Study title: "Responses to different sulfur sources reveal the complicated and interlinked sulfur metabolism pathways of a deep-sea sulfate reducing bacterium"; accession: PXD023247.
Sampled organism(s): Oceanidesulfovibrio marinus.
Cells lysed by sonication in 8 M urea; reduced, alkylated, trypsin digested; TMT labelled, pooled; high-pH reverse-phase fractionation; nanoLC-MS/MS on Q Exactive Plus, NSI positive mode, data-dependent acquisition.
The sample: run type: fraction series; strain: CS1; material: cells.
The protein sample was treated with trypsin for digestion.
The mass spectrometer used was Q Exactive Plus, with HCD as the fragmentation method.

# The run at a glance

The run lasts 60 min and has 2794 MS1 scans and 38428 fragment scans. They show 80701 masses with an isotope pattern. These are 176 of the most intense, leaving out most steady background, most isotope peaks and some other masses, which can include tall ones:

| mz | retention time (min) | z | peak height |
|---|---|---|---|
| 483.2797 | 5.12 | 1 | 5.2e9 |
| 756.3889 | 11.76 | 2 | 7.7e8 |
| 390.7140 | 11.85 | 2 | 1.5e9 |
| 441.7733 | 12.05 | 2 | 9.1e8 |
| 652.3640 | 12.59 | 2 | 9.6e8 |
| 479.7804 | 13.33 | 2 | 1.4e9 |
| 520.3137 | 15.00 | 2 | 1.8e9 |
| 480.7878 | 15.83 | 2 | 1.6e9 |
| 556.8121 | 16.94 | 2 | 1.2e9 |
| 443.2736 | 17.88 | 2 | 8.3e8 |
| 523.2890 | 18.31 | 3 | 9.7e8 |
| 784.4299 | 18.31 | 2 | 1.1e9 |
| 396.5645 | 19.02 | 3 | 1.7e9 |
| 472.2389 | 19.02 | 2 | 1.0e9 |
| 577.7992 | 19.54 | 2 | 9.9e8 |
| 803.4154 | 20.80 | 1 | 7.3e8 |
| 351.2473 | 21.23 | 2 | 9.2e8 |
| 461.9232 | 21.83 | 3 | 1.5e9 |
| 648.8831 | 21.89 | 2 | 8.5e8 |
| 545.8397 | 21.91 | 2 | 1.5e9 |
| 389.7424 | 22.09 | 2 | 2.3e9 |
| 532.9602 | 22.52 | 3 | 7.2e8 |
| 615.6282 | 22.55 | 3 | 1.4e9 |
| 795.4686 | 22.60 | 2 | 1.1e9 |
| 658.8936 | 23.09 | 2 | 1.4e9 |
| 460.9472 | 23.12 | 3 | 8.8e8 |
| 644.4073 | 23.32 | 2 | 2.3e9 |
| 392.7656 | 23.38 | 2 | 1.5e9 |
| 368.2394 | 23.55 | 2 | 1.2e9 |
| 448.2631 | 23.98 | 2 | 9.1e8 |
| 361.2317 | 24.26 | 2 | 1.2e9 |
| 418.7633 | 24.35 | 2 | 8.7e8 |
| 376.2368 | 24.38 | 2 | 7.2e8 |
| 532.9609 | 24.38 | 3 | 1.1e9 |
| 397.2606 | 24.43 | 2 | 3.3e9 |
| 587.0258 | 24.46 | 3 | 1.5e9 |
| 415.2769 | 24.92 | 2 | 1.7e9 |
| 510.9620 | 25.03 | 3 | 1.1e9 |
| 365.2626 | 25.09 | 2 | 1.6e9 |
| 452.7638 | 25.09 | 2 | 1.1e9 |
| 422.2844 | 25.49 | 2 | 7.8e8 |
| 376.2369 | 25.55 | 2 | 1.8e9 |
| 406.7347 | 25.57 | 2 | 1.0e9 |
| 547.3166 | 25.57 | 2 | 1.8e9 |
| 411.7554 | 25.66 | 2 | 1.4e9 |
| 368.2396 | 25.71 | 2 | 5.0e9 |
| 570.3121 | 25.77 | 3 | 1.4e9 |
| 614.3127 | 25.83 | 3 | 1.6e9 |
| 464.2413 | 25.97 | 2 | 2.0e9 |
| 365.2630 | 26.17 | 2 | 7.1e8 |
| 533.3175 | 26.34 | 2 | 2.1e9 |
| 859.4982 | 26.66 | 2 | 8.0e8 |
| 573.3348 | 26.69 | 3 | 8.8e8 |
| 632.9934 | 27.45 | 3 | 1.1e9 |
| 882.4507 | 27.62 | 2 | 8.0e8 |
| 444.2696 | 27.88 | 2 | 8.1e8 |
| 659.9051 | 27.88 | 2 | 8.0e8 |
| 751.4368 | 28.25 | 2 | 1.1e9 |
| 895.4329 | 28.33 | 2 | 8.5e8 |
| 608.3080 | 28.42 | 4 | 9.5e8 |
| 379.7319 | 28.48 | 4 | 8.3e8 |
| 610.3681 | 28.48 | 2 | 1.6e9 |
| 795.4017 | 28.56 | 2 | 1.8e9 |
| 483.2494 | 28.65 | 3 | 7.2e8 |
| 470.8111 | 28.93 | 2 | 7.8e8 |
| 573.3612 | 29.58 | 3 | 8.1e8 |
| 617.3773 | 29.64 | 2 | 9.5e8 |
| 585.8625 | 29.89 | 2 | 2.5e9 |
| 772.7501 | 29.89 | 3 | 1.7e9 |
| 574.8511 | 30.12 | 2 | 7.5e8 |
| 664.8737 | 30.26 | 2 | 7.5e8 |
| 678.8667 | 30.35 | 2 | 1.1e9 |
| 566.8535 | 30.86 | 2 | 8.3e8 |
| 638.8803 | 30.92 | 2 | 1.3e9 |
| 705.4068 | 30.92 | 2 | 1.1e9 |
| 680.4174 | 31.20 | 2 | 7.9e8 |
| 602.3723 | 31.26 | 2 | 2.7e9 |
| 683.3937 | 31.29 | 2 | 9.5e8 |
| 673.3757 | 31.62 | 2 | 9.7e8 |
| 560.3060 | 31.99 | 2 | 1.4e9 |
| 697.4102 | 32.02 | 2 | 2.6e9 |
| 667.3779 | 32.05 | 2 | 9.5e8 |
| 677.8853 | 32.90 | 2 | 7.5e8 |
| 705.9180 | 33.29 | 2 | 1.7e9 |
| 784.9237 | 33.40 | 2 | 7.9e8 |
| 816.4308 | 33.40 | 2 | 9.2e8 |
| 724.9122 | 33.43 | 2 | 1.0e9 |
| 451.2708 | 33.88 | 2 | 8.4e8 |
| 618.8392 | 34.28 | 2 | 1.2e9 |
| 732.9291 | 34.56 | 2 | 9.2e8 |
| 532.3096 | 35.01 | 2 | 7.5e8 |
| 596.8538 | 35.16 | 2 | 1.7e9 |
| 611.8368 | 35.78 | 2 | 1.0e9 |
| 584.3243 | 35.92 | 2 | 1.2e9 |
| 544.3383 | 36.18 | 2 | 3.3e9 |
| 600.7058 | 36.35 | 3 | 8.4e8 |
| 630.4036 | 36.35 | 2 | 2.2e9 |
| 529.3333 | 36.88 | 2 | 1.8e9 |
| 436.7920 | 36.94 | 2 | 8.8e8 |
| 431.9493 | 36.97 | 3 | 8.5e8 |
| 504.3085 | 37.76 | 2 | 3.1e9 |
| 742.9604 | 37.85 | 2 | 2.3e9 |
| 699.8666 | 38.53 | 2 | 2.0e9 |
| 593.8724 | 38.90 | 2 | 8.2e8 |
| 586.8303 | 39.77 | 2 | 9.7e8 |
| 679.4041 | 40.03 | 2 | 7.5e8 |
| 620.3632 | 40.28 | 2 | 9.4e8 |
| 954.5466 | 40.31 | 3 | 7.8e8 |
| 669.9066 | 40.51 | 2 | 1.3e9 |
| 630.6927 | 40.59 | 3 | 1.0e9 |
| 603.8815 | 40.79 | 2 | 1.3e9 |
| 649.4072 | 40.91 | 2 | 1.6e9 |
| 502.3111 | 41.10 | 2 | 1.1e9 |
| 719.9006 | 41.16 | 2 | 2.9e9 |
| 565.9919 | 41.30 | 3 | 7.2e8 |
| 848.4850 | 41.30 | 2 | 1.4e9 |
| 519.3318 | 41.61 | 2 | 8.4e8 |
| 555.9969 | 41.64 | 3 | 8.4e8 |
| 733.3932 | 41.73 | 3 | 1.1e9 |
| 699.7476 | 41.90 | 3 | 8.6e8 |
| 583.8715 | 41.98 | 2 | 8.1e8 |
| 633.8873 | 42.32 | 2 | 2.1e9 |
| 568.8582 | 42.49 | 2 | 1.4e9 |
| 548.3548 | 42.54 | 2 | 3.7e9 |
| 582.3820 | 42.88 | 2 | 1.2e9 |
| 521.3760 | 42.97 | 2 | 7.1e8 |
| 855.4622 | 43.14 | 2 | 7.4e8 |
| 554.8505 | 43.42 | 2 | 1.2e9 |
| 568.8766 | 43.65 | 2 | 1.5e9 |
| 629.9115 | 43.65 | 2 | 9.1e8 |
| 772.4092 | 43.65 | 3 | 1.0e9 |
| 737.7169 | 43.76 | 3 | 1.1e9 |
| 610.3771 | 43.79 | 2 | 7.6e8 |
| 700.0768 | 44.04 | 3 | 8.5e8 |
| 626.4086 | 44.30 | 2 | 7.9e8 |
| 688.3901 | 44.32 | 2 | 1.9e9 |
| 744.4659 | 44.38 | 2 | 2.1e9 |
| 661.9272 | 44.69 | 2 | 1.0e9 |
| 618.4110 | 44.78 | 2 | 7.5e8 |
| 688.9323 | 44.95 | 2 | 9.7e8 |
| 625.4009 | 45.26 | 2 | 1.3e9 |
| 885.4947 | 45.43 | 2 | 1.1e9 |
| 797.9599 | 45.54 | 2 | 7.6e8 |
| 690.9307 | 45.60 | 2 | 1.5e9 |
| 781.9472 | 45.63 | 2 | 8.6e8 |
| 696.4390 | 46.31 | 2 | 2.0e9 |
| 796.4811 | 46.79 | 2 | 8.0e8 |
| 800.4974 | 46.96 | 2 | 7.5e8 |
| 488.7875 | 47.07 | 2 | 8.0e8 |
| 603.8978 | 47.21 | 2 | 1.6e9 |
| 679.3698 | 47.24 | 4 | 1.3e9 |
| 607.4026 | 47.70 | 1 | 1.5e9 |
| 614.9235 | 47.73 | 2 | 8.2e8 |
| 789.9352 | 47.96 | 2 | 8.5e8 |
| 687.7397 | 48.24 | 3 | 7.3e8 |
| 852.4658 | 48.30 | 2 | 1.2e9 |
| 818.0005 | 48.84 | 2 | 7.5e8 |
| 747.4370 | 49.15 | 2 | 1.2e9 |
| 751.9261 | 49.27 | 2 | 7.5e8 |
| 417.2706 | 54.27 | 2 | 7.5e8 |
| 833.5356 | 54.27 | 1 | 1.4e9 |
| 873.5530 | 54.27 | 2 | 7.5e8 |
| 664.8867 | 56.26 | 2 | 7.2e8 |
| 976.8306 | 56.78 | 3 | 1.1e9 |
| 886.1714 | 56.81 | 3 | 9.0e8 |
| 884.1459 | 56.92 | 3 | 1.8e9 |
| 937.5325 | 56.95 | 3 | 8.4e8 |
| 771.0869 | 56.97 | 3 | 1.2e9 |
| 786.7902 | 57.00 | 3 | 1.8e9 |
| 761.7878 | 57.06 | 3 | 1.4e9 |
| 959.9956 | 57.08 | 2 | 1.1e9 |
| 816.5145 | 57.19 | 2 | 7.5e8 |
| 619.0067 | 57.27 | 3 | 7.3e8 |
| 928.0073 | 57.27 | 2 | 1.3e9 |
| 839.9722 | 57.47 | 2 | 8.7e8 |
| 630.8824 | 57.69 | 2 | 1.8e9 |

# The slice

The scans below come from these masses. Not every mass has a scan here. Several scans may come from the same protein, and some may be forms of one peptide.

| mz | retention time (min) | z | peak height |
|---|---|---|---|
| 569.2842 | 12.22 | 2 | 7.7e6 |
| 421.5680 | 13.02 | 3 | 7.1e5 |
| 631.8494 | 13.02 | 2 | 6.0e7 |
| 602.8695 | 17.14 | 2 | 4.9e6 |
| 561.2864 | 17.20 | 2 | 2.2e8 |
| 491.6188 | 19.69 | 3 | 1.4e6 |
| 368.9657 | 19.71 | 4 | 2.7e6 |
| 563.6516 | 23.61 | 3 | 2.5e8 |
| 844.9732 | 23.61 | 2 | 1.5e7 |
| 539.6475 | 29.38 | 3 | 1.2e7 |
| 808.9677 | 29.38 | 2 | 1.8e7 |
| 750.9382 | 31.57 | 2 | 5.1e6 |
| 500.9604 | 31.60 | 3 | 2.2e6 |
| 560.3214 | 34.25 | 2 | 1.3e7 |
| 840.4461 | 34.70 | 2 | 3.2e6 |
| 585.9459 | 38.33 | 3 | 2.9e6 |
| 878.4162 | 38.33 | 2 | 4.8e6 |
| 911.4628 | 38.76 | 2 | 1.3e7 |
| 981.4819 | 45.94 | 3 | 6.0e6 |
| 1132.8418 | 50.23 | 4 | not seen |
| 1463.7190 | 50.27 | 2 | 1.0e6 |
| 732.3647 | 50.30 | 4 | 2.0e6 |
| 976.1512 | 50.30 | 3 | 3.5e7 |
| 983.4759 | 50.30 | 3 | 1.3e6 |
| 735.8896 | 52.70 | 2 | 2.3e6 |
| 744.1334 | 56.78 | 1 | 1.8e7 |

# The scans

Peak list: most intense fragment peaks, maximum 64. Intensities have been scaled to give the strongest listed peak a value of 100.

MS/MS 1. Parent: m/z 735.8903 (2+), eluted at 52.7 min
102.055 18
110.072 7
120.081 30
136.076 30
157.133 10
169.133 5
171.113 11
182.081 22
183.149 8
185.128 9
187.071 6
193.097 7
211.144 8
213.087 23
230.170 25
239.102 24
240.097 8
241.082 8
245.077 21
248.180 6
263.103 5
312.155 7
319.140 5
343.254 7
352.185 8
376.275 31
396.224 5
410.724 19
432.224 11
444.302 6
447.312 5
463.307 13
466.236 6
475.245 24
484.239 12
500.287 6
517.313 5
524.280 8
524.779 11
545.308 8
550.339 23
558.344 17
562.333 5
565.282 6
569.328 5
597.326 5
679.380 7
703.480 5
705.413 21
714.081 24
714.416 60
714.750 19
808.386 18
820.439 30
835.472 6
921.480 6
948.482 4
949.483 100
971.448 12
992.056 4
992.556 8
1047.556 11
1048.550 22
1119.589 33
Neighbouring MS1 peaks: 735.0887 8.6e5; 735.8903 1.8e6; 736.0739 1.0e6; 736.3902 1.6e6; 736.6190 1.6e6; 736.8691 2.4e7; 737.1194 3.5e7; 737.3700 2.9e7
Ranked matches:
1. (tmt)-ITNFDEVALGY - 0.99
From: NADPH-dependent glutamate synthase (gltA, A0ABX6NG49)
Interpreted peaks: 102.055 imm. E | 120.081 imm. F | 136.076 imm. Y | 182.081 y1 | 230.170 intact tag | 239.102 y2 | 343.254 b1 | 352.185 y3 | 444.302 b2 | 558.344 b3 | 705.413 b4 | 820.439 b5 | 949.483 b6 | 1048.550 b7 | 1119.589 b8

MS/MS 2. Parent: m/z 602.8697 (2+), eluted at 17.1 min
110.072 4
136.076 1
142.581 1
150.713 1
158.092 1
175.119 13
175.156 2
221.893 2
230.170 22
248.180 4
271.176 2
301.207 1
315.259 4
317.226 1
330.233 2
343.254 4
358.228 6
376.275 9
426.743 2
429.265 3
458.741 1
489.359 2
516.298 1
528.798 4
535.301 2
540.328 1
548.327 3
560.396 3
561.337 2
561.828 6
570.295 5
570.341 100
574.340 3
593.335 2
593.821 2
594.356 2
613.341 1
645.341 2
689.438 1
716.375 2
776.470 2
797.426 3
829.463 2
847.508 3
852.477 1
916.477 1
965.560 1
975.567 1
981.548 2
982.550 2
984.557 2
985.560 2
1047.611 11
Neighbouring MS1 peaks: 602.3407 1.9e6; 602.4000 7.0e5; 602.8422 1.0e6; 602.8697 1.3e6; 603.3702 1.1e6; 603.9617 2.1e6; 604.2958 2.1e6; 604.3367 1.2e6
Ranked matches:
1. (tmt)-QASEAIK(tmt) - 0.99
From: P22 coat protein-gene protein 5 (DQK91_08575, A0A6P1ZLJ1)
Interpreted peaks: 230.170 intact tag | 330.233 a1 | 358.228 b1 | 376.275 y1 | 429.265 b2 | 489.359 y2 | 516.298 b3 | 560.396 y3 | 594.356 precursor-NH3++ | 645.341 b4 | 689.438 y4 | 716.375 b5 | 776.470 y5 | 829.463 b6 | 847.508 y6

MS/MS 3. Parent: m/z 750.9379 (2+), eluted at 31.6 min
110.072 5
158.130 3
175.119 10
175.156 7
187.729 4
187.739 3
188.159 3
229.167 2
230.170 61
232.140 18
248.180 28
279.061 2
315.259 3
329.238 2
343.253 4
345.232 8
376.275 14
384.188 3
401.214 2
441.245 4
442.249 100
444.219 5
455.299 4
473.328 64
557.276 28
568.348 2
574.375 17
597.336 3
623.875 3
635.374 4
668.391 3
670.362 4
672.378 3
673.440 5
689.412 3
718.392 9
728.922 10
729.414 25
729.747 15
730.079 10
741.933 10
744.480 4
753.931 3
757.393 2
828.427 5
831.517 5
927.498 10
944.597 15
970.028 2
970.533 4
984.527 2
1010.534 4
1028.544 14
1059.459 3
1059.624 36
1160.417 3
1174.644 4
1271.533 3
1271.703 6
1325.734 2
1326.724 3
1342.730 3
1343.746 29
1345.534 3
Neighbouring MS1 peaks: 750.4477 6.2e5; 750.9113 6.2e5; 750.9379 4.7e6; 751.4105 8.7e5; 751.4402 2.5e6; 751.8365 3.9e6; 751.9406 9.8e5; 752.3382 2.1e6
Ranked matches:
1. (tmt)-PN(deam)DLSAVTPK(tmt) - 0.99
From: P22 coat protein-gene protein 5 (DQK91_08575, A0A6P1ZLJ1)
Interpreted peaks: 230.170 intact tag | 376.275 y1 | 442.249 b2 | 473.328 y2 | 557.276 b3 | 574.375 y3 | 670.362 b4 | 673.440 y4 | 741.933 precursor-H2O++ | 744.480 y5 | 757.393 b5 | 828.427 b6 | 831.517 y6 | 927.498 b7 | 944.597 y7 | 1010.534 b8-H2O | 1028.544 b8 | 1059.624 y8 | 1174.644 y9

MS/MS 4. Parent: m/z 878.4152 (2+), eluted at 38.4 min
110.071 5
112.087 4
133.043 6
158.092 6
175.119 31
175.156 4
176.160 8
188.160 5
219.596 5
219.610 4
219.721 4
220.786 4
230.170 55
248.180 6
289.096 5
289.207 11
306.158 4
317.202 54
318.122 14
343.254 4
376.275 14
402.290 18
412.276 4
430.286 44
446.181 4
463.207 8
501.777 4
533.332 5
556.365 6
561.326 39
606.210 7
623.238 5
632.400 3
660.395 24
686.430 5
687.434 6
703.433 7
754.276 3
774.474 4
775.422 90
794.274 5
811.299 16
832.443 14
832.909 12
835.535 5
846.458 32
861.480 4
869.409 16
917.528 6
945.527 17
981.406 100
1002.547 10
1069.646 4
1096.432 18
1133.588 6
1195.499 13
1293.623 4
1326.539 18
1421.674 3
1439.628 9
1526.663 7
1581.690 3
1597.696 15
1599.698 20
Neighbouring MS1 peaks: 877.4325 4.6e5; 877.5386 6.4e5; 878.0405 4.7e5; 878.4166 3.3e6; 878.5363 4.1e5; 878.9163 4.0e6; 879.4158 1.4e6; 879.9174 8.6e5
Ranked matches:
1. (tmt)-SIMVDGIGMC(cam)GAC(cam)R - 0.99
From: NADPH-dependent glutamate synthase (gltA, A0ABX6NG49)
Interpreted peaks: 112.087 imm. R-NH3 | 133.043 imm. C(cam) | 158.092 y1-NH3 | 175.119 y1 | 230.170 intact tag | 289.096 C(cam)GA internal | 289.207 a1 | 317.202 b1 | 318.122 y2-NH3 | 402.290 a2 | 412.276 b2-H2O | 430.286 b2 | 446.181 y4-NH3 | 463.207 y4 | 533.332 a3 | 561.326 b3 | 606.210 y5-NH3 | 623.238 y5 | 632.400 a4 | 660.395 b4 | 754.276 y6 | 775.422 b5 | 794.274 y7-NH3 | 811.299 y7 | 832.443 b6 | 869.409 precursor-H2O++ | 917.528 a7 | 945.527 b7 | 981.406 y9 | 1002.547 b8 | 1096.432 y10 | 1133.588 b9 | 1195.499 y11 | 1293.623 b10 | 1326.539 y12 | 1421.674 b12 | 1439.628 y13

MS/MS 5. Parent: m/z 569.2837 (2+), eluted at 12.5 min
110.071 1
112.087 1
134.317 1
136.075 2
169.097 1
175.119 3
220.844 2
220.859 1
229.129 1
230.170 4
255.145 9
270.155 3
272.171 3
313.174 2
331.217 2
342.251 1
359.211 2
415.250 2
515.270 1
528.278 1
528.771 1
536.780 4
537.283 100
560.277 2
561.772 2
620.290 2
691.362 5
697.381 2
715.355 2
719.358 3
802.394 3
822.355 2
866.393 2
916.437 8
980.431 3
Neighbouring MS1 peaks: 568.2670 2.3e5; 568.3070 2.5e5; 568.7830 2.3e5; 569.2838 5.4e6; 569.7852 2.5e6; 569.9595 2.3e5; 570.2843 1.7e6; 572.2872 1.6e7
Ranked matches:
1. (tmt)-ETC(cam)VM(ox)PR - 0.90
From: P22 coat protein-gene protein 5 (DQK91_08575, A0A6P1ZLJ1)
Interpreted peaks: 112.087 imm. R-NH3 | 175.119 y1 | 230.170 intact tag | 255.145 y2-NH3 | 272.171 y2 | 331.217 a1 | 359.211 b1 | 537.283 precursor-CH4SO++ | 560.277 precursor-H2O++ | 620.290 b3 | 691.362 a4 | 715.355 y6-CH4SO | 719.358 b4 | 802.394 b5-CH4SO | 866.393 b5

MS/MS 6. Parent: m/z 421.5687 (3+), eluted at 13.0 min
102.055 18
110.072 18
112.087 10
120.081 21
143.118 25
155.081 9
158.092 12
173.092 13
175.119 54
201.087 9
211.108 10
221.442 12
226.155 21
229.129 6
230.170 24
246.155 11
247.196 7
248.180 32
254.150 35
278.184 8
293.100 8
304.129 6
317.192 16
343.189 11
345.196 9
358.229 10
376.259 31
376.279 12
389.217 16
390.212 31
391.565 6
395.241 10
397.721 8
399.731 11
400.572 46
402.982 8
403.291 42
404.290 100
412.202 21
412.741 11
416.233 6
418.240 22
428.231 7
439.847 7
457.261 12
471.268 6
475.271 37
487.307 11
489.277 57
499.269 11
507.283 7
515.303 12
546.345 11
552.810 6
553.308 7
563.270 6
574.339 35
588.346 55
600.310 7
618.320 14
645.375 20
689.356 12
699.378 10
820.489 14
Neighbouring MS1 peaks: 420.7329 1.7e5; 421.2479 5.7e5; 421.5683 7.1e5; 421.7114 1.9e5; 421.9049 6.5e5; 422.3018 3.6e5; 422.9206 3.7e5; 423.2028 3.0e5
Ranked matches:
1. (tmt)-GTSVAEATAAR - 0.99
From: P22 coat protein-gene protein 5 (DQK91_08575, A0A6P1ZLJ1)
Interpreted peaks: 102.055 imm. E | 112.087 imm. R-NH3 | 158.092 y1-NH3 | 175.119 y1 | 229.129 y2-NH3 | 230.170 intact tag | 246.155 y2 | 317.192 y3 | 418.240 y4 | 457.261 b3-H2O | 471.268 y5-H2O | 475.271 b3 | 489.277 y5 | 546.345 a4 | 574.339 b4 | 600.310 y6-H2O | 618.320 y6 | 645.375 b5 | 689.356 y7

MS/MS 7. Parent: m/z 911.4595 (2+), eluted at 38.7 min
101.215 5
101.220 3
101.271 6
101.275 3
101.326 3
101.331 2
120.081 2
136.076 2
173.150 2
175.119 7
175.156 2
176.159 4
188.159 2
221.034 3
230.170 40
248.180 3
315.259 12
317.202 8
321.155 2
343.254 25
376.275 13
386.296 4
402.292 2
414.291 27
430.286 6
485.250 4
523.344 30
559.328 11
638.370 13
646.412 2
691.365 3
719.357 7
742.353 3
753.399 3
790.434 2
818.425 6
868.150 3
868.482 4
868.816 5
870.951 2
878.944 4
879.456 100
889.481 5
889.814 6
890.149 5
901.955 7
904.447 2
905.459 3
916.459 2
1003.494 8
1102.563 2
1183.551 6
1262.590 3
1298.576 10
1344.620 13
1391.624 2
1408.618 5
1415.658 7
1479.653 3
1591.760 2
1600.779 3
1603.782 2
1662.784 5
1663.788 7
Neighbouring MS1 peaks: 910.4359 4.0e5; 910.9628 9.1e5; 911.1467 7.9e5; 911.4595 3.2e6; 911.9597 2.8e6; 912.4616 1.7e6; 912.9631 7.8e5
Ranked matches:
1. (tmt)-SLEC(cam)VSYDDFK(tmt) selected as M+1 - 0.99
From: NADPH-dependent glutamate synthase (gltA, A0ABX6NG49)
Interpreted peaks: 120.081 imm. F | 136.076 imm. Y | 230.170 intact tag | 317.202 b1 | 376.275 y1 | 402.292 a2 | 430.286 b2 | 523.344 y2 | 559.328 b3 | 638.370 y3 | 691.365 a4 | 719.357 b4 | 753.399 y4 | 790.434 a5 | 818.425 b5 | 901.955 precursor-H2O++ | 905.459 b6 | 916.459 y5 | 1003.494 y6 | 1102.563 y7 | 1183.551 b8 | 1262.590 y8 | 1298.576 b9 | 1391.624 y9

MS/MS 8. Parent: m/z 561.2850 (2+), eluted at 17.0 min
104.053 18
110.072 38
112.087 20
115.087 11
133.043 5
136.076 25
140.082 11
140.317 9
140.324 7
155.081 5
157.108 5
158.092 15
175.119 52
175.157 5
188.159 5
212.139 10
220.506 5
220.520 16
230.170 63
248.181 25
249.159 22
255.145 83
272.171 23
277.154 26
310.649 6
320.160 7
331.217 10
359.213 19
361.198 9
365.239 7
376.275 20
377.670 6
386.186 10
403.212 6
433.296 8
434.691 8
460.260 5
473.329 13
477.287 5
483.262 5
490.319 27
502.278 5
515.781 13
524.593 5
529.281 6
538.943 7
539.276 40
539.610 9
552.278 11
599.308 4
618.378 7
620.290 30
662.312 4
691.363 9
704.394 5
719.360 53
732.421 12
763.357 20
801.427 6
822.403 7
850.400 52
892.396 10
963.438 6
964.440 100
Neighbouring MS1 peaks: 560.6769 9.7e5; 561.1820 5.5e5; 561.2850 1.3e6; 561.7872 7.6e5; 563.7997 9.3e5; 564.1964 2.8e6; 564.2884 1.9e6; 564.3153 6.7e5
Relative to scan 5, the neutral mass is about 16.00 Da lighter. The peaks in common include scan 5's b1, b3, b4, y1 and y2. Moved by the same mass: scan 5's b5 to 850.400.
Ranked matches:
1. (tmt)-ETC(cam)VMPR - 0.99
From: P22 coat protein-gene protein 5 (DQK91_08575, A0A6P1ZLJ1)
Interpreted peaks: 104.053 imm. M | 112.087 imm. R-NH3 | 133.043 imm. C(cam) | 157.108 y1-H2O | 158.092 y1-NH3 | 175.119 y1 | 230.170 intact tag | 255.145 y2-NH3 | 272.171 y2 | 331.217 a1 | 359.213 b1 | 386.186 y3-NH3 | 403.212 y3 | 460.260 b2 | 502.278 y4 | 552.278 precursor-H2O++ | 620.290 b3 | 662.312 y5 | 691.363 a4 | 719.360 b4 | 763.357 y6 | 822.403 a5 | 850.400 b5

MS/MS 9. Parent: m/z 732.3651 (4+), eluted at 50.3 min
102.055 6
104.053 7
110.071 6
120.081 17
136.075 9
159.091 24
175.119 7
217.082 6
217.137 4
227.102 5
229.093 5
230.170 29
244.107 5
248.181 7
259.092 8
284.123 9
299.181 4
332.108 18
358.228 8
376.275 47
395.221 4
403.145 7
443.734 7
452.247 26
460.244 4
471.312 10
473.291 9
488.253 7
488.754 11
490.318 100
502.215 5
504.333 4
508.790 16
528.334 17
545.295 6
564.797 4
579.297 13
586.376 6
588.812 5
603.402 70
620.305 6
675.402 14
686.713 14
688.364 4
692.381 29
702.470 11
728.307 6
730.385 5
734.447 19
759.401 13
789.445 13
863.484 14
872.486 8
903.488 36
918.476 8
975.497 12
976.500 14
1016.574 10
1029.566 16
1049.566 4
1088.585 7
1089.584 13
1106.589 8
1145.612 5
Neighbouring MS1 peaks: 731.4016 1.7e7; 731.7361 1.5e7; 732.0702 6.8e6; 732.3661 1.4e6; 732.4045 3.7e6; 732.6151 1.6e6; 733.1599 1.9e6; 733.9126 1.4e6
Ranked matches:
1. (tmt)-QLGFNNIEEADDGSTGWEMLNK(tmt) - 0.99
From: Response regulator (DQK91_15545, A0A6P1ZEN5)
Interpreted peaks: 102.055 imm. E | 104.053 imm. M | 120.081 imm. F | 159.091 imm. W | 229.093 NN internal | 230.170 intact tag | 244.107 GW internal | 259.092 EE internal | 358.228 b1 | 376.275 y1 | 471.312 b2 | 473.291 y2-NH3 | 490.318 y2 | 528.334 b3 | 586.376 y3-NH3 | 603.402 y3 | 675.402 b4 | 734.447 y4 | 789.445 b5 | 863.484 y5 | 903.488 b6 | 1016.574 b7 | 1049.566 y6 | 1106.589 y7 | 1145.612 b8
Looks chimeric with: (tmt)-SFDLPEGLSEDAVLNK(tmt), 3+, precursor 731.40. Ions: 579.297 b3 | 692.381 b4 | 702.470 y4 | 918.476 b6 | 975.497 b7 | 1088.585 b8

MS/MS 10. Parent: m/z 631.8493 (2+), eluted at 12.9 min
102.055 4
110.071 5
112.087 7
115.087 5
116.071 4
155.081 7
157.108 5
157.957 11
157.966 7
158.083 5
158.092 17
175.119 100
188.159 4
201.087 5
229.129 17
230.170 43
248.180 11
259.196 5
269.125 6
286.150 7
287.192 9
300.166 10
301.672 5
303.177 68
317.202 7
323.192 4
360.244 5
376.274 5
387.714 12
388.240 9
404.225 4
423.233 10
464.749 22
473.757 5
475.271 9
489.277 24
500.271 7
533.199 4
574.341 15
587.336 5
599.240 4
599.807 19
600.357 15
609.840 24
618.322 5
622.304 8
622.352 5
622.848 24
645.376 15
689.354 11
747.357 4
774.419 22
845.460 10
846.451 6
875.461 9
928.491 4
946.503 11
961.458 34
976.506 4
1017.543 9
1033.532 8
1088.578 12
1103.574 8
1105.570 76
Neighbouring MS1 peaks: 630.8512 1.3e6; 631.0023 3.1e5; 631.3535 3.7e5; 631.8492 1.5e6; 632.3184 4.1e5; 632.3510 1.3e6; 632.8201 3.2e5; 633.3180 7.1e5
The same neutral mass as scan 6, in a different charge state and at about the same time. Recurring here: scan 6's b3, b4, b5, y1, y5, y6 and y7.
Ranked matches:
1. (tmt)-GTSVAEATAAR - 0.99
From: P22 coat protein-gene protein 5 (DQK91_08575, A0A6P1ZLJ1)
Interpreted peaks: 102.055 imm. E | 112.087 imm. R-NH3 | 157.108 y1-H2O | 158.092 y1-NH3 | 175.119 y1 | 201.087 AE internal | 229.129 y2-NH3 | 230.170 intact tag | 259.196 a1 | 287.192 b1 | 300.166 y3-NH3 | 360.244 a2 | 388.240 b2 | 475.271 b3 | 489.277 y5 | 574.341 b4 | 618.322 y6 | 622.848 precursor-H2O++ | 645.376 b5 | 689.354 y7 | 774.419 b6 | 845.460 b7 | 875.461 y9 | 928.491 b8-H2O | 946.503 b8 | 976.506 y10 | 1017.543 b9 | 1088.578 b10

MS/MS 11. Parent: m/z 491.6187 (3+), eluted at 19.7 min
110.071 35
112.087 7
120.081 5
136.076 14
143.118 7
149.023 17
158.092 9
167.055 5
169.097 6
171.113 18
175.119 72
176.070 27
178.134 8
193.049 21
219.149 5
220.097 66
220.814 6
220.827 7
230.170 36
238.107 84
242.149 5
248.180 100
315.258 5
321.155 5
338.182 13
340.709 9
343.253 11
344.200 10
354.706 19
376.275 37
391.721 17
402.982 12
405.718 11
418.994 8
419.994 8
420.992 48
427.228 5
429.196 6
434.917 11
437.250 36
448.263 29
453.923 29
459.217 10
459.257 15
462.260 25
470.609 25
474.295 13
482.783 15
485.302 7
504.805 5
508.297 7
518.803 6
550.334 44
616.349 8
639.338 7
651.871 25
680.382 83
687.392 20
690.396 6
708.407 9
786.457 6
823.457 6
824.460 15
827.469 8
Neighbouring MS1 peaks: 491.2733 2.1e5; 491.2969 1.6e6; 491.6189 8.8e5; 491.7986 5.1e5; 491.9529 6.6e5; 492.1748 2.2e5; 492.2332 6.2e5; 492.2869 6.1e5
Ranked matches:
1. (tmt)-LGAESVHIVYR - 0.99
From: NADPH-dependent glutamate synthase (gltA, A0ABX6NG49)
Interpreted peaks: 110.071 imm. H | 112.087 imm. R-NH3 | 136.076 imm. Y | 158.092 y1-NH3 | 175.119 y1 | 230.170 intact tag | 315.258 a1 | 321.155 y2-NH3 | 338.182 y2 | 343.253 b1 | 344.200 y5++ | 437.250 y3 | 462.260 b7++ | 518.803 b8++ | 550.334 y4 | 687.392 b5 | 786.457 b6

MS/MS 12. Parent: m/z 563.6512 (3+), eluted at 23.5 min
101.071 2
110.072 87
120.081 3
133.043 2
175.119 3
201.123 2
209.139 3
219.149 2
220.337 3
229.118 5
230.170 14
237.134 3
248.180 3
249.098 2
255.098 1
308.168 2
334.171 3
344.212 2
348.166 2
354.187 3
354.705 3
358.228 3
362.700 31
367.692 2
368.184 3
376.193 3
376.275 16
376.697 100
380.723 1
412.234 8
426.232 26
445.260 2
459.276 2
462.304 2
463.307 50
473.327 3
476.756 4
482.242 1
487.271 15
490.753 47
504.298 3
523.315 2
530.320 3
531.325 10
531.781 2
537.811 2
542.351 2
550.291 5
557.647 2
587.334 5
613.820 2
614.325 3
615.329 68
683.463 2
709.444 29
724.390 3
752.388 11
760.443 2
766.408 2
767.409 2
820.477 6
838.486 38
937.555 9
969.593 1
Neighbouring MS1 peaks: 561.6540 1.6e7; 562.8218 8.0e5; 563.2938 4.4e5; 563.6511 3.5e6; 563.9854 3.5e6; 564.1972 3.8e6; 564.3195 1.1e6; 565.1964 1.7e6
Ranked matches:
1. (tmt)-GAEQHVEFVSK(tmt) - 0.99
From: P-II family nitrogen regulator (E8L03_20575, A0ABX6NN74)
Interpreted peaks: 101.071 imm. Q | 110.072 imm. H | 120.081 imm. F | 201.123 VE-CO internal | 209.139 HV-CO internal | 229.118 VE internal | 230.170 intact tag | 237.134 HV internal | 358.228 b2 | 367.692 b5-H2O++ | 368.184 b5-NH3++ | 376.275 y1 | 376.697 b5++ | 426.232 b6++ | 459.276 a3 | 463.307 y2 | 482.242 b7-NH3++ | 487.271 b3 | 490.753 b7++ | 537.811 y7++ | 557.647 precursor-H2O+++ | 587.334 a4 | 613.820 b9++ | 615.329 b4 | 709.444 y4 | 724.390 a5 | 752.388 b5 | 820.477 y5-H2O | 838.486 y5 | 937.555 y6

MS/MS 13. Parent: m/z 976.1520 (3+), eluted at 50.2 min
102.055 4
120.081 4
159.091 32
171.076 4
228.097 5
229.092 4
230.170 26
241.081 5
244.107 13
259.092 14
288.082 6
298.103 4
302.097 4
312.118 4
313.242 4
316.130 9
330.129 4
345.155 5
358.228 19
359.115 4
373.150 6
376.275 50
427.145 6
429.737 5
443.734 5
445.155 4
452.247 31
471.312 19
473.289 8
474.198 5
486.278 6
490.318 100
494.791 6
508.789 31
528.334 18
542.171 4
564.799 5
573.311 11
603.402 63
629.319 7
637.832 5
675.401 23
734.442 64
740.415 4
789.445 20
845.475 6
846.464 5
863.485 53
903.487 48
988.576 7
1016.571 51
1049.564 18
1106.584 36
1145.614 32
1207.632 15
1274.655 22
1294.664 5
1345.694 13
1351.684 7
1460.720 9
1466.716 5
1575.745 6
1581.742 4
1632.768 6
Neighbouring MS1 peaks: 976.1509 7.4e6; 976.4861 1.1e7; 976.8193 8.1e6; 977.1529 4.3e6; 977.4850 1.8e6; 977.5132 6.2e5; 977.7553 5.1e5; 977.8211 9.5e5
The same neutral mass as scan 9, at another charge and at about the same time. Shared peaks include that scan's b8, y1, y2, y3, y4, y5, y6 and y7.
Ranked matches:
1. (tmt)-QLGFNNIEEADDGSTGWEMLNK(tmt) - 0.99
From: Response regulator (DQK91_15545, A0A6P1ZEN5)
Interpreted peaks: 102.055 imm. E | 120.081 imm. F | 159.091 imm. W | 229.092 NN internal | 230.170 intact tag | 241.081 EE-H2O internal | 244.107 GW internal | 259.092 EE internal | 288.082 DDG internal | 302.097 ADD internal | 312.118 EEA-H2O internal | 316.130 WE internal | 330.129 EEA internal | 345.155 TGW internal | 358.228 b1 | 373.150 GWE internal | 376.275 y1 | 445.155 EEAD internal | 471.312 b2 | 473.289 y2-NH3 | 474.198 TGWE internal | 490.318 y2 | 528.334 b3 | 603.402 y3 | 675.401 b4 | 734.442 y4 | 789.445 b5 | 845.475 y5-H2O | 846.464 y5-NH3 | 863.485 y5 | 903.487 b6 | 988.576 a7 | 1016.571 b7 | 1049.564 y6 | 1106.584 y7 | 1145.614 b8 | 1207.632 y8 | 1274.655 b9 | 1294.664 y9 | 1345.694 b10 | 1351.684 y10 | 1460.720 b11 | 1466.716 y11 | 1575.745 b12 | 1581.742 y12 | 1632.768 b13

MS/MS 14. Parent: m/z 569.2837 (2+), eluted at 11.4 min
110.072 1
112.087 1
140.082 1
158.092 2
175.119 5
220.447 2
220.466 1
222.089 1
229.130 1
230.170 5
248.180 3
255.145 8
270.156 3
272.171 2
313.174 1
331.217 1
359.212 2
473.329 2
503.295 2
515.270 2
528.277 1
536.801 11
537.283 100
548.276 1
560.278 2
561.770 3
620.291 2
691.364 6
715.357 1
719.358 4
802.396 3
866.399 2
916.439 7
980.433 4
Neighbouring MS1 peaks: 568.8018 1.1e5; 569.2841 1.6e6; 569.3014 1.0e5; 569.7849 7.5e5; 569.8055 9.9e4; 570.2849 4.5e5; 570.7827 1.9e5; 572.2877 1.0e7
Same precursor as scan 5. The peaks in common include that scan's b1, b3, b4, b5, y1 and y2.
Ranked matches:
1. (tmt)-ETC(cam)VM(ox)PR - 0.99
From: P22 coat protein-gene protein 5 (DQK91_08575, A0A6P1ZLJ1)
Interpreted peaks: 112.087 imm. R-NH3 | 158.092 y1-NH3 | 175.119 y1 | 230.170 intact tag | 255.145 y2-NH3 | 272.171 y2 | 331.217 a1 | 359.212 b1 | 537.283 precursor-CH4SO++ | 560.278 precursor-H2O++ | 620.291 b3 | 691.364 a4 | 715.357 y6-CH4SO | 719.358 b4 | 802.396 b5-CH4SO | 866.399 b5

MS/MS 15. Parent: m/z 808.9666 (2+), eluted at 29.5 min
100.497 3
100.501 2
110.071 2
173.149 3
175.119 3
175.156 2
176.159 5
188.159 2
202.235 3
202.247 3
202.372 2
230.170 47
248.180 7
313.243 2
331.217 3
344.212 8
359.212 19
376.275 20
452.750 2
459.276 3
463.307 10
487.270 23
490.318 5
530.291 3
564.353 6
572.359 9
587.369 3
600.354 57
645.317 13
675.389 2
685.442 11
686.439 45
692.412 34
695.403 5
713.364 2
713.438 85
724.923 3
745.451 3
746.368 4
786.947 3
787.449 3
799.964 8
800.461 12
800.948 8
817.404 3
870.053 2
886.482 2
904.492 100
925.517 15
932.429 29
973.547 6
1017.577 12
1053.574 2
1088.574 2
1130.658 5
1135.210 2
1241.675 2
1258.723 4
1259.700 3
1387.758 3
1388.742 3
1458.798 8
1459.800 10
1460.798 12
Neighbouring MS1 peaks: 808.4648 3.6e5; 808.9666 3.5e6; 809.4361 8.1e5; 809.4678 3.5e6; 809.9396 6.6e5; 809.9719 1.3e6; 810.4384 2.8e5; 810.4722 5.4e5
Ranked matches:
1. (tmt)-EQLIPDQTSK(tmt) - 0.99
From: NADPH-dependent glutamate synthase (gltA, A0ABX6NG49)
Interpreted peaks: 230.170 intact tag | 331.217 a1 | 359.212 b1 | 376.275 y1 | 452.750 y6++ | 459.276 a2 | 463.307 y2 | 487.270 b2 | 564.353 y3 | 572.359 a3 | 600.354 b3 | 675.389 y4-NH3 | 685.442 a4 | 692.412 y4 | 713.438 b4 | 799.964 precursor-H2O++ | 800.461 precursor-H2O++ iso1 | 886.482 y6-H2O | 904.492 y6 | 925.517 b6 | 1017.577 y7 | 1053.574 b7 | 1130.658 y8 | 1258.723 y9

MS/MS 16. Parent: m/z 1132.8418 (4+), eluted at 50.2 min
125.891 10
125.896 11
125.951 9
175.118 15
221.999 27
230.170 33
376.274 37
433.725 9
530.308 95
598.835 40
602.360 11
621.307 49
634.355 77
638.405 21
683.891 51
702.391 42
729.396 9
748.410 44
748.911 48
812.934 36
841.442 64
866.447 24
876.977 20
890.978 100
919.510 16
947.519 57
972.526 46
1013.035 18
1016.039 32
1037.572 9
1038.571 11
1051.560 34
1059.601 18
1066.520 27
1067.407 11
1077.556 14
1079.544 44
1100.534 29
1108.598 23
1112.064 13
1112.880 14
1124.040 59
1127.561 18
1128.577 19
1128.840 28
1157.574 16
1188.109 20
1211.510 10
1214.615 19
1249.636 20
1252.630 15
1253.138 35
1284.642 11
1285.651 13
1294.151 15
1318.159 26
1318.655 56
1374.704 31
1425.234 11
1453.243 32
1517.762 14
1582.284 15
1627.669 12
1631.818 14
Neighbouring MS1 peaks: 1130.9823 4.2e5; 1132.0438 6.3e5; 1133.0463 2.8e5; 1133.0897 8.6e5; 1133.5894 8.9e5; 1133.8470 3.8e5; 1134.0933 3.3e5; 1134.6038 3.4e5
Ranked matches:
1. (tmt)-K(tmt)EEVDHAVEEGVIMEC(cam)LASPLEFK(tmt)PGEDGNLGSVR - 0.99
From: NADPH-dependent glutamate synthase (gltA, A0ABX6NG49)
Interpreted peaks: 175.118 y1 | 230.170 intact tag | 530.308 b5++ | 598.835 b6++ | 634.355 b7++ | 683.891 b8++ | 702.391 y7 | 729.396 y12++ | 748.410 b9++ | 748.911 b9++ iso1 | 812.934 b10++ | 841.442 b11++ | 890.978 b12++ | 947.519 b13++ | 972.526 y16++ | 1013.035 b14++ | 1016.039 y17++ | 1051.560 y18++ | 1059.601 b5 | 1077.556 b15++ | 1100.534 y11 | 1128.577 precursor-NH3++++ | 1157.574 b16++ | 1188.109 y20++ | 1249.636 b18++ | 1252.630 y21++ | 1253.138 y21++ iso1 | 1284.642 b19-NH3++ | 1318.159 y22++ | 1318.655 y22++ iso1 | 1374.704 y23++

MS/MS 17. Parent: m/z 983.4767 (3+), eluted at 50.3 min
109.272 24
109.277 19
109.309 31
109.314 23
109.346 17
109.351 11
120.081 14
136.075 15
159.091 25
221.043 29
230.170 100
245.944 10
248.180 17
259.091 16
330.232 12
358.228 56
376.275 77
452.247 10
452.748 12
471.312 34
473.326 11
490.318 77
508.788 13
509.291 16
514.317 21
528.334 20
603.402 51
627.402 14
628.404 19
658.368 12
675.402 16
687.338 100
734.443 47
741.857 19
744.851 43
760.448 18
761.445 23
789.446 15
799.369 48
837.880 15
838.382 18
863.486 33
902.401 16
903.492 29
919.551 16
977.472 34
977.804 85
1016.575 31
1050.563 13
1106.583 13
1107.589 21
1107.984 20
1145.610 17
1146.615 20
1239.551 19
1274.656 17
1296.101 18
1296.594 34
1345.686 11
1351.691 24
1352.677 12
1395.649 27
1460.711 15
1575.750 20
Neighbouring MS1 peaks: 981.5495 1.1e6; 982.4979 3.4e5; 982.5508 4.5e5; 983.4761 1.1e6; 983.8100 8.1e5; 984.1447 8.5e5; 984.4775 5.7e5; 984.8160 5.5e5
Relative to scan 13, the neutral mass is about 21.97 Da heavier. Recurring here: that scan's b11, y1, y2, y3, y4, y5, y7 and y10.
Ranked matches:
1. (tmt)-QLGFNNIEEADDGSTGWEMLNK(tmt) and a sodium ion in place of a proton (+21.982 Da), position not fixed by the fragments - 0.90
From: Response regulator (DQK91_15545, A0A6P1ZEN5)
Interpreted peaks: 120.081 imm. F | 159.091 imm. W | 230.170 intact tag | 259.091 EE internal | 330.232 a1 | 358.228 b1 | 376.275 y1 | 471.312 b2 | 490.318 y2 | 528.334 b3 | 603.402 y3 | 658.368 b4-NH3 | 675.402 b4 | 734.443 y4 | 744.851 y11++ | 761.445 a5 | 789.446 b5 | 837.880 y13++ | 838.382 y13++ iso1 | 863.486 y5 | 902.401 y14++ | 903.492 b6 | 977.472 precursor-H2O+++ | 977.804 precursor-NH3+++ | 1016.575 b7 | 1106.583 y7 | 1145.610 b8 | 1146.615 b8 iso1 | 1239.551 y20++ | 1274.656 b9 | 1296.101 y21++ | 1296.594 y21++ iso1 | 1345.686 b10 | 1351.691 y10 | 1460.711 b11

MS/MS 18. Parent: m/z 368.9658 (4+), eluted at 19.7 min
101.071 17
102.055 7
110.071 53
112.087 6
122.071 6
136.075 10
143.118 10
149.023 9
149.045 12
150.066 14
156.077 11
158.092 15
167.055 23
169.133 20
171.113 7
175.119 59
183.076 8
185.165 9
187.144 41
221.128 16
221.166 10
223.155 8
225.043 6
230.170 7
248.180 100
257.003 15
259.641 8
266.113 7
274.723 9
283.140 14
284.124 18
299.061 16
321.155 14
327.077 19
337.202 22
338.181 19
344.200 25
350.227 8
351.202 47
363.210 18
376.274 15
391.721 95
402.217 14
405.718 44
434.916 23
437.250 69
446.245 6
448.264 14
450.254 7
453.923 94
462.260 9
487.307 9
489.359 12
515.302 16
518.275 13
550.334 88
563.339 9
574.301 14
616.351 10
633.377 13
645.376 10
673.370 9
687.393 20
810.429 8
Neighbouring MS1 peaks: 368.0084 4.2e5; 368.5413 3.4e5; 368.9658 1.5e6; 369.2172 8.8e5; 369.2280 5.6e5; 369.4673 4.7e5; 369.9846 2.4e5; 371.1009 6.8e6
Same neutral mass as scan 11, in a different charge state and at about the same time. Recurring here: that scan's b5, b7++, y1, y2, y3, y4 and y5++.
Ranked matches:
1. (tmt)-LGAESVHIVYR - 0.99
From: NADPH-dependent glutamate synthase (gltA, A0ABX6NG49)
Interpreted peaks: 102.055 imm. E | 110.071 imm. H | 112.087 imm. R-NH3 | 136.075 imm. Y | 158.092 y1-NH3 | 175.119 y1 | 230.170 intact tag | 321.155 y2-NH3 | 338.181 y2 | 344.200 y5++ | 437.250 y3 | 462.260 b7++ | 550.334 y4 | 687.393 b5

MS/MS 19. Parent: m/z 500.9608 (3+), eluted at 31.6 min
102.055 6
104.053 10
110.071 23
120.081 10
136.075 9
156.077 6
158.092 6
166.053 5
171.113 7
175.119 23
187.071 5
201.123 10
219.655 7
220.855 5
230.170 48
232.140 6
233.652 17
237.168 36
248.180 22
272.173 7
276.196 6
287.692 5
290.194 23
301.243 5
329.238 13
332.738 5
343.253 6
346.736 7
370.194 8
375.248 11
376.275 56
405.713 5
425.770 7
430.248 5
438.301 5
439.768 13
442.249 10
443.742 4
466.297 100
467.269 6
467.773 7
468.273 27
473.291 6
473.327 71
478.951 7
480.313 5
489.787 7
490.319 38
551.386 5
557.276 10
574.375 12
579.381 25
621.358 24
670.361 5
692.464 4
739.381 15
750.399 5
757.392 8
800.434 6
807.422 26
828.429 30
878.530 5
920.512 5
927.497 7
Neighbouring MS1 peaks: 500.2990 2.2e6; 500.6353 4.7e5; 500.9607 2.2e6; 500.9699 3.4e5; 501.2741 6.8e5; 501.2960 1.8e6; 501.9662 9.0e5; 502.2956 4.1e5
The same neutral mass as scan 3, in a different charge state and at about the same time. Recurring here: that scan's b3, b4, b5, b6, b7, y1, y2 and y3.
Ranked matches:
1. (tmt)-PN(deam)DLSAVTPK(tmt) - 0.98
From: P22 coat protein-gene protein 5 (DQK91_08575, A0A6P1ZLJ1)
Interpreted peaks: 230.170 intact tag | 237.168 y2++ | 287.692 y3++ | 376.275 y1 | 442.249 b2 | 473.327 y2 | 557.276 b3 | 574.375 y3 | 670.361 b4 | 739.381 b5-H2O | 757.392 b5 | 800.434 a6 | 828.429 b6 | 927.497 b7

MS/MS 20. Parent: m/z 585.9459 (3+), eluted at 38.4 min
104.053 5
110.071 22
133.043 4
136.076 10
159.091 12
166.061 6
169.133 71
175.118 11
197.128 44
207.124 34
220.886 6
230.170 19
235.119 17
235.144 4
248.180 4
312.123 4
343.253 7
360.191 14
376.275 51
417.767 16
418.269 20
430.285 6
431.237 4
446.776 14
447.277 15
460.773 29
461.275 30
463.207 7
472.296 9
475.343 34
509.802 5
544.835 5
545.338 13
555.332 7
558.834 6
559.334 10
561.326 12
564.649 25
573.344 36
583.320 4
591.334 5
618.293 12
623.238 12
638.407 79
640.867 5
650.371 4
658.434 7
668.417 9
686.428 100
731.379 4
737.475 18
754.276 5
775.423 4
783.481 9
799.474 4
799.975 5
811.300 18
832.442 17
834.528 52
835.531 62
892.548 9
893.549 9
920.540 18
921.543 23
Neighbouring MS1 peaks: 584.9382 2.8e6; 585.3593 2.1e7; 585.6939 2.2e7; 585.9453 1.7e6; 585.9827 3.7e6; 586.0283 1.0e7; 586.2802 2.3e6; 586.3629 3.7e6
Same neutral mass as scan 4, in a different charge state and at about the same time. Shared peaks include that scan's b3, b5, b6, y1, y4, y5, y6 and y7.
Ranked matches:
1. (tmt)-SIMVDGIGMC(cam)GAC(cam)R - 0.90
From: NADPH-dependent glutamate synthase (gltA, A0ABX6NG49)
Interpreted peaks: 104.053 imm. M | 133.043 imm. C(cam) | 175.118 y1 | 230.170 intact tag | 312.123 y5++ | 430.285 b2 | 463.207 y4 | 561.326 b3 | 623.238 y5 | 754.276 y6 | 775.423 b5 | 811.300 y7 | 832.442 b6

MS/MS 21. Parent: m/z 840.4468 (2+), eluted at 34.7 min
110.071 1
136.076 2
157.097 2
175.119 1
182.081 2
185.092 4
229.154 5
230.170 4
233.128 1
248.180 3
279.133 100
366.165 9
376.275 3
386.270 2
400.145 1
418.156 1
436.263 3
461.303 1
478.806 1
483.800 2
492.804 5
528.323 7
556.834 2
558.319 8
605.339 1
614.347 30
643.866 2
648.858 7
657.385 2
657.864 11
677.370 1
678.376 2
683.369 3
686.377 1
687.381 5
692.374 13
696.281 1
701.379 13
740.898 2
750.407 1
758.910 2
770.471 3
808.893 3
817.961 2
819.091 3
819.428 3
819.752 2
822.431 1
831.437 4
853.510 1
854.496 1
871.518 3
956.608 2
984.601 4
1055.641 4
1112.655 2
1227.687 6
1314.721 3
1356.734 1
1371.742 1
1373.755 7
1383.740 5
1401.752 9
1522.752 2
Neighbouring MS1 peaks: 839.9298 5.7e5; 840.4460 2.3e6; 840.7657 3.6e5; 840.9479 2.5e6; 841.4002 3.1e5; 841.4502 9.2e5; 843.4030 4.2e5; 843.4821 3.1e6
Ranked matches:
1. (tmt)-RGDVLTIAGDSSPY - 0.99
From: P22 coat protein-gene protein 5 (DQK91_08575, A0A6P1ZLJ1)
Interpreted peaks: 136.076 imm. Y | 157.097 SP-CO internal | 182.081 y1 | 185.092 SP internal | 230.170 intact tag | 279.133 y2 | 366.165 y3 | 386.270 b1 | 483.800 b7-H2O++ | 492.804 b7++ | 528.323 b8++ | 556.834 b9++ | 558.319 b3 | 605.339 b10-H2O++ | 614.347 b10++ | 648.858 b11-H2O++ | 657.385 b4 | 657.864 b11++ | 692.374 b12-H2O++ | 696.281 y7 | 701.379 b12++ | 740.898 b13-H2O++ | 770.471 b5 | 831.437 precursor-H2O++ | 853.510 b6-H2O | 854.496 b6-NH3 | 871.518 b6 | 956.608 a7 | 984.601 b7 | 1055.641 b8 | 1112.655 b9 | 1227.687 b10 | 1314.721 b11 | 1373.755 a12 | 1383.740 b12-H2O | 1401.752 b12

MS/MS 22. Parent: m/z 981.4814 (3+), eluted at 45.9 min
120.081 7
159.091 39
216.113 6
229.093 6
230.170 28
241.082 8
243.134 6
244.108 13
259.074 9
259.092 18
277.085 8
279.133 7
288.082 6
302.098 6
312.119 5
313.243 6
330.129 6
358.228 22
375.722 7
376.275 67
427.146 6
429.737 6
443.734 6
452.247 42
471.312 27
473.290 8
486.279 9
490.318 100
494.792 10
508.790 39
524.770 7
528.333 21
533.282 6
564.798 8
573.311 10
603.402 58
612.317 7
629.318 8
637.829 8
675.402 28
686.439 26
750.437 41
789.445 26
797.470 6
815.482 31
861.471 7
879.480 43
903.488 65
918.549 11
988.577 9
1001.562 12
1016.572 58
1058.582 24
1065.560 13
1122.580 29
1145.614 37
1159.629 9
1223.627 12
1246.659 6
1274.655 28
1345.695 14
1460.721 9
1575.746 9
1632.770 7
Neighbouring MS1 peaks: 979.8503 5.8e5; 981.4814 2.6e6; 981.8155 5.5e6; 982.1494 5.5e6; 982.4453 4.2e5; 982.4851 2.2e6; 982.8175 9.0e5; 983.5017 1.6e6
Relative to scan 13, the neutral mass is about 15.99 Da heavier. Recurring here: that scan's b9, b10, b11, b12, b13, y1, y2 and y3. Shifted by that mass: scan 13's y4 to 750.437, y5 to 879.480, y6 to 1065.560, y7 to 1122.580, y8 to 1223.627.
Ranked matches:
1. (tmt)-QLGFNNIEEADDGSTGWEM(ox)LNK(tmt) - 0.99
From: Response regulator (DQK91_15545, A0A6P1ZEN5)
Interpreted peaks: 120.081 imm. F | 159.091 imm. W | 216.113 GW-CO internal | 229.093 NN internal | 230.170 intact tag | 241.082 EE-H2O internal | 243.134 IE internal | 244.108 GW internal | 259.074 EM(ox)-H2O internal | 259.092 EE internal | 277.085 EM(ox) internal | 288.082 DDG internal | 302.098 ADD internal | 312.119 EEA-H2O internal | 330.129 EEA internal | 358.228 b1 | 375.722 y4++ | 376.275 y1 | 471.312 b2 | 473.290 y2-NH3 | 490.318 y2 | 524.770 y6-NH3++ | 528.333 b3 | 533.282 y6++ | 603.402 y3 | 612.317 y8++ | 675.402 b4 | 686.439 y4-CH4SO | 750.437 y4 | 789.445 b5 | 815.482 y5-CH4SO | 861.471 y5-H2O | 879.480 y5 | 903.488 b6 | 988.577 a7 | 1001.562 y6-CH4SO | 1016.572 b7 | 1058.582 y7-CH4SO | 1065.560 y6 | 1122.580 y7 | 1145.614 b8 | 1159.629 y8-CH4SO | 1223.627 y8 | 1246.659 a9 | 1274.655 b9 | 1345.695 b10 | 1460.721 b11 | 1575.746 b12 | 1632.770 b13

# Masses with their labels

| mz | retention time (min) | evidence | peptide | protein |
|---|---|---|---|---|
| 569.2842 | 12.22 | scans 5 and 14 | (tmt)-ETC(cam)VM(ox)PR | P22 coat protein-gene protein 5 (A0A6P1ZLJ1) |
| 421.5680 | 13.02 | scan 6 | (tmt)-GTSVAEATAAR | P22 coat protein-gene protein 5 (A0A6P1ZLJ1) |
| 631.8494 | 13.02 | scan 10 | (tmt)-GTSVAEATAAR | P22 coat protein-gene protein 5 (A0A6P1ZLJ1) |
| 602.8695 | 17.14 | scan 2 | (tmt)-QASEAIK(tmt) | P22 coat protein-gene protein 5 (A0A6P1ZLJ1) |
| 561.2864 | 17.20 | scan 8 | (tmt)-ETC(cam)VMPR | P22 coat protein-gene protein 5 (A0A6P1ZLJ1) |
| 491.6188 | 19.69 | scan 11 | (tmt)-LGAESVHIVYR | gltA |
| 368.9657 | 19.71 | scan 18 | (tmt)-LGAESVHIVYR | gltA |
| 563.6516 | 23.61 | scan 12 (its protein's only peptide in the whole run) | (tmt)-GAEQHVEFVSK(tmt) | P-II family nitrogen regulator (A0ABX6NN74) (rests on one peptide) |
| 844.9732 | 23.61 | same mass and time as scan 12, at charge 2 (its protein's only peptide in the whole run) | (tmt)-GAEQHVEFVSK(tmt) | P-II family nitrogen regulator (A0ABX6NN74) (rests on one peptide) |
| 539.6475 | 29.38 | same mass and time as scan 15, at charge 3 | (tmt)-EQLIPDQTSK(tmt) | gltA |
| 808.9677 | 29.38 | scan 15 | (tmt)-EQLIPDQTSK(tmt) | gltA |
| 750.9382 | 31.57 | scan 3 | (tmt)-PN(deam)DLSAVTPK(tmt) | P22 coat protein-gene protein 5 (A0A6P1ZLJ1) |
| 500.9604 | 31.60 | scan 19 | (tmt)-PN(deam)DLSAVTPK(tmt) | P22 coat protein-gene protein 5 (A0A6P1ZLJ1) |
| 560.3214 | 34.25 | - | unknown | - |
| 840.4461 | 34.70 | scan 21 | (tmt)-RGDVLTIAGDSSPY | P22 coat protein-gene protein 5 (A0A6P1ZLJ1) |
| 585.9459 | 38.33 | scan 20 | (tmt)-SIMVDGIGMC(cam)GAC(cam)R | gltA |
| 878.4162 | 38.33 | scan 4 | (tmt)-SIMVDGIGMC(cam)GAC(cam)R | gltA |
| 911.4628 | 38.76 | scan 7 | (tmt)-SLEC(cam)VSYDDFK(tmt) selected as M+1 | gltA |
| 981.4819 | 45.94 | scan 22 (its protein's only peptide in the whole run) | (tmt)-QLGFNNIEEADDGSTGWEM(ox)LNK(tmt) | Response regulator (A0A6P1ZEN5) (rests on one peptide) |
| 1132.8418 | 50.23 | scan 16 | (tmt)-K(tmt)EEVDHAVEEGVIMEC(cam)LASPLEFK(tmt)PGEDGNLGSVR | gltA |
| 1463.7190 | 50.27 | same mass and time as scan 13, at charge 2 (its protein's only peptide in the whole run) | (tmt)-QLGFNNIEEADDGSTGWEMLNK(tmt) | Response regulator (A0A6P1ZEN5) (rests on one peptide) |
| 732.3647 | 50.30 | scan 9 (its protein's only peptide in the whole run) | (tmt)-QLGFNNIEEADDGSTGWEMLNK(tmt) | Response regulator (A0A6P1ZEN5) (rests on one peptide) |
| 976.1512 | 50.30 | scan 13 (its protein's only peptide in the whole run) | (tmt)-QLGFNNIEEADDGSTGWEMLNK(tmt) | Response regulator (A0A6P1ZEN5) (rests on one peptide) |
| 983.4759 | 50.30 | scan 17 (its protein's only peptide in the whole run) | (tmt)-QLGFNNIEEADDGSTGWEMLNK(tmt) with a sodium ion in place of a proton (+21.982 Da); the site is not settled | Response regulator (A0A6P1ZEN5) (rests on one peptide) |
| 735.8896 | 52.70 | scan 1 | (tmt)-ITNFDEVALGY | gltA |
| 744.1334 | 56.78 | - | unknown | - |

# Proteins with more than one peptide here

- Scans 1, 4, 7, 11, 15, 16, 18 and 20: 6 peptides of NADPH-dependent glutamate synthase (gltA, A0ABX6NG49). These scans cover residues 9-18, 215-228, 264-274, 307-317, 596-606 and 616-650 of its 757 residues.
- Scans 2, 3, 5, 6, 8, 10, 14, 19 and 21: 5 peptides of P22 coat protein-gene protein 5 (DQK91_08575, A0A6P1ZLJ1). These scans cover residues 2-11, 22-28, 105-111, 141-151 and 258-271 of its 384 residues.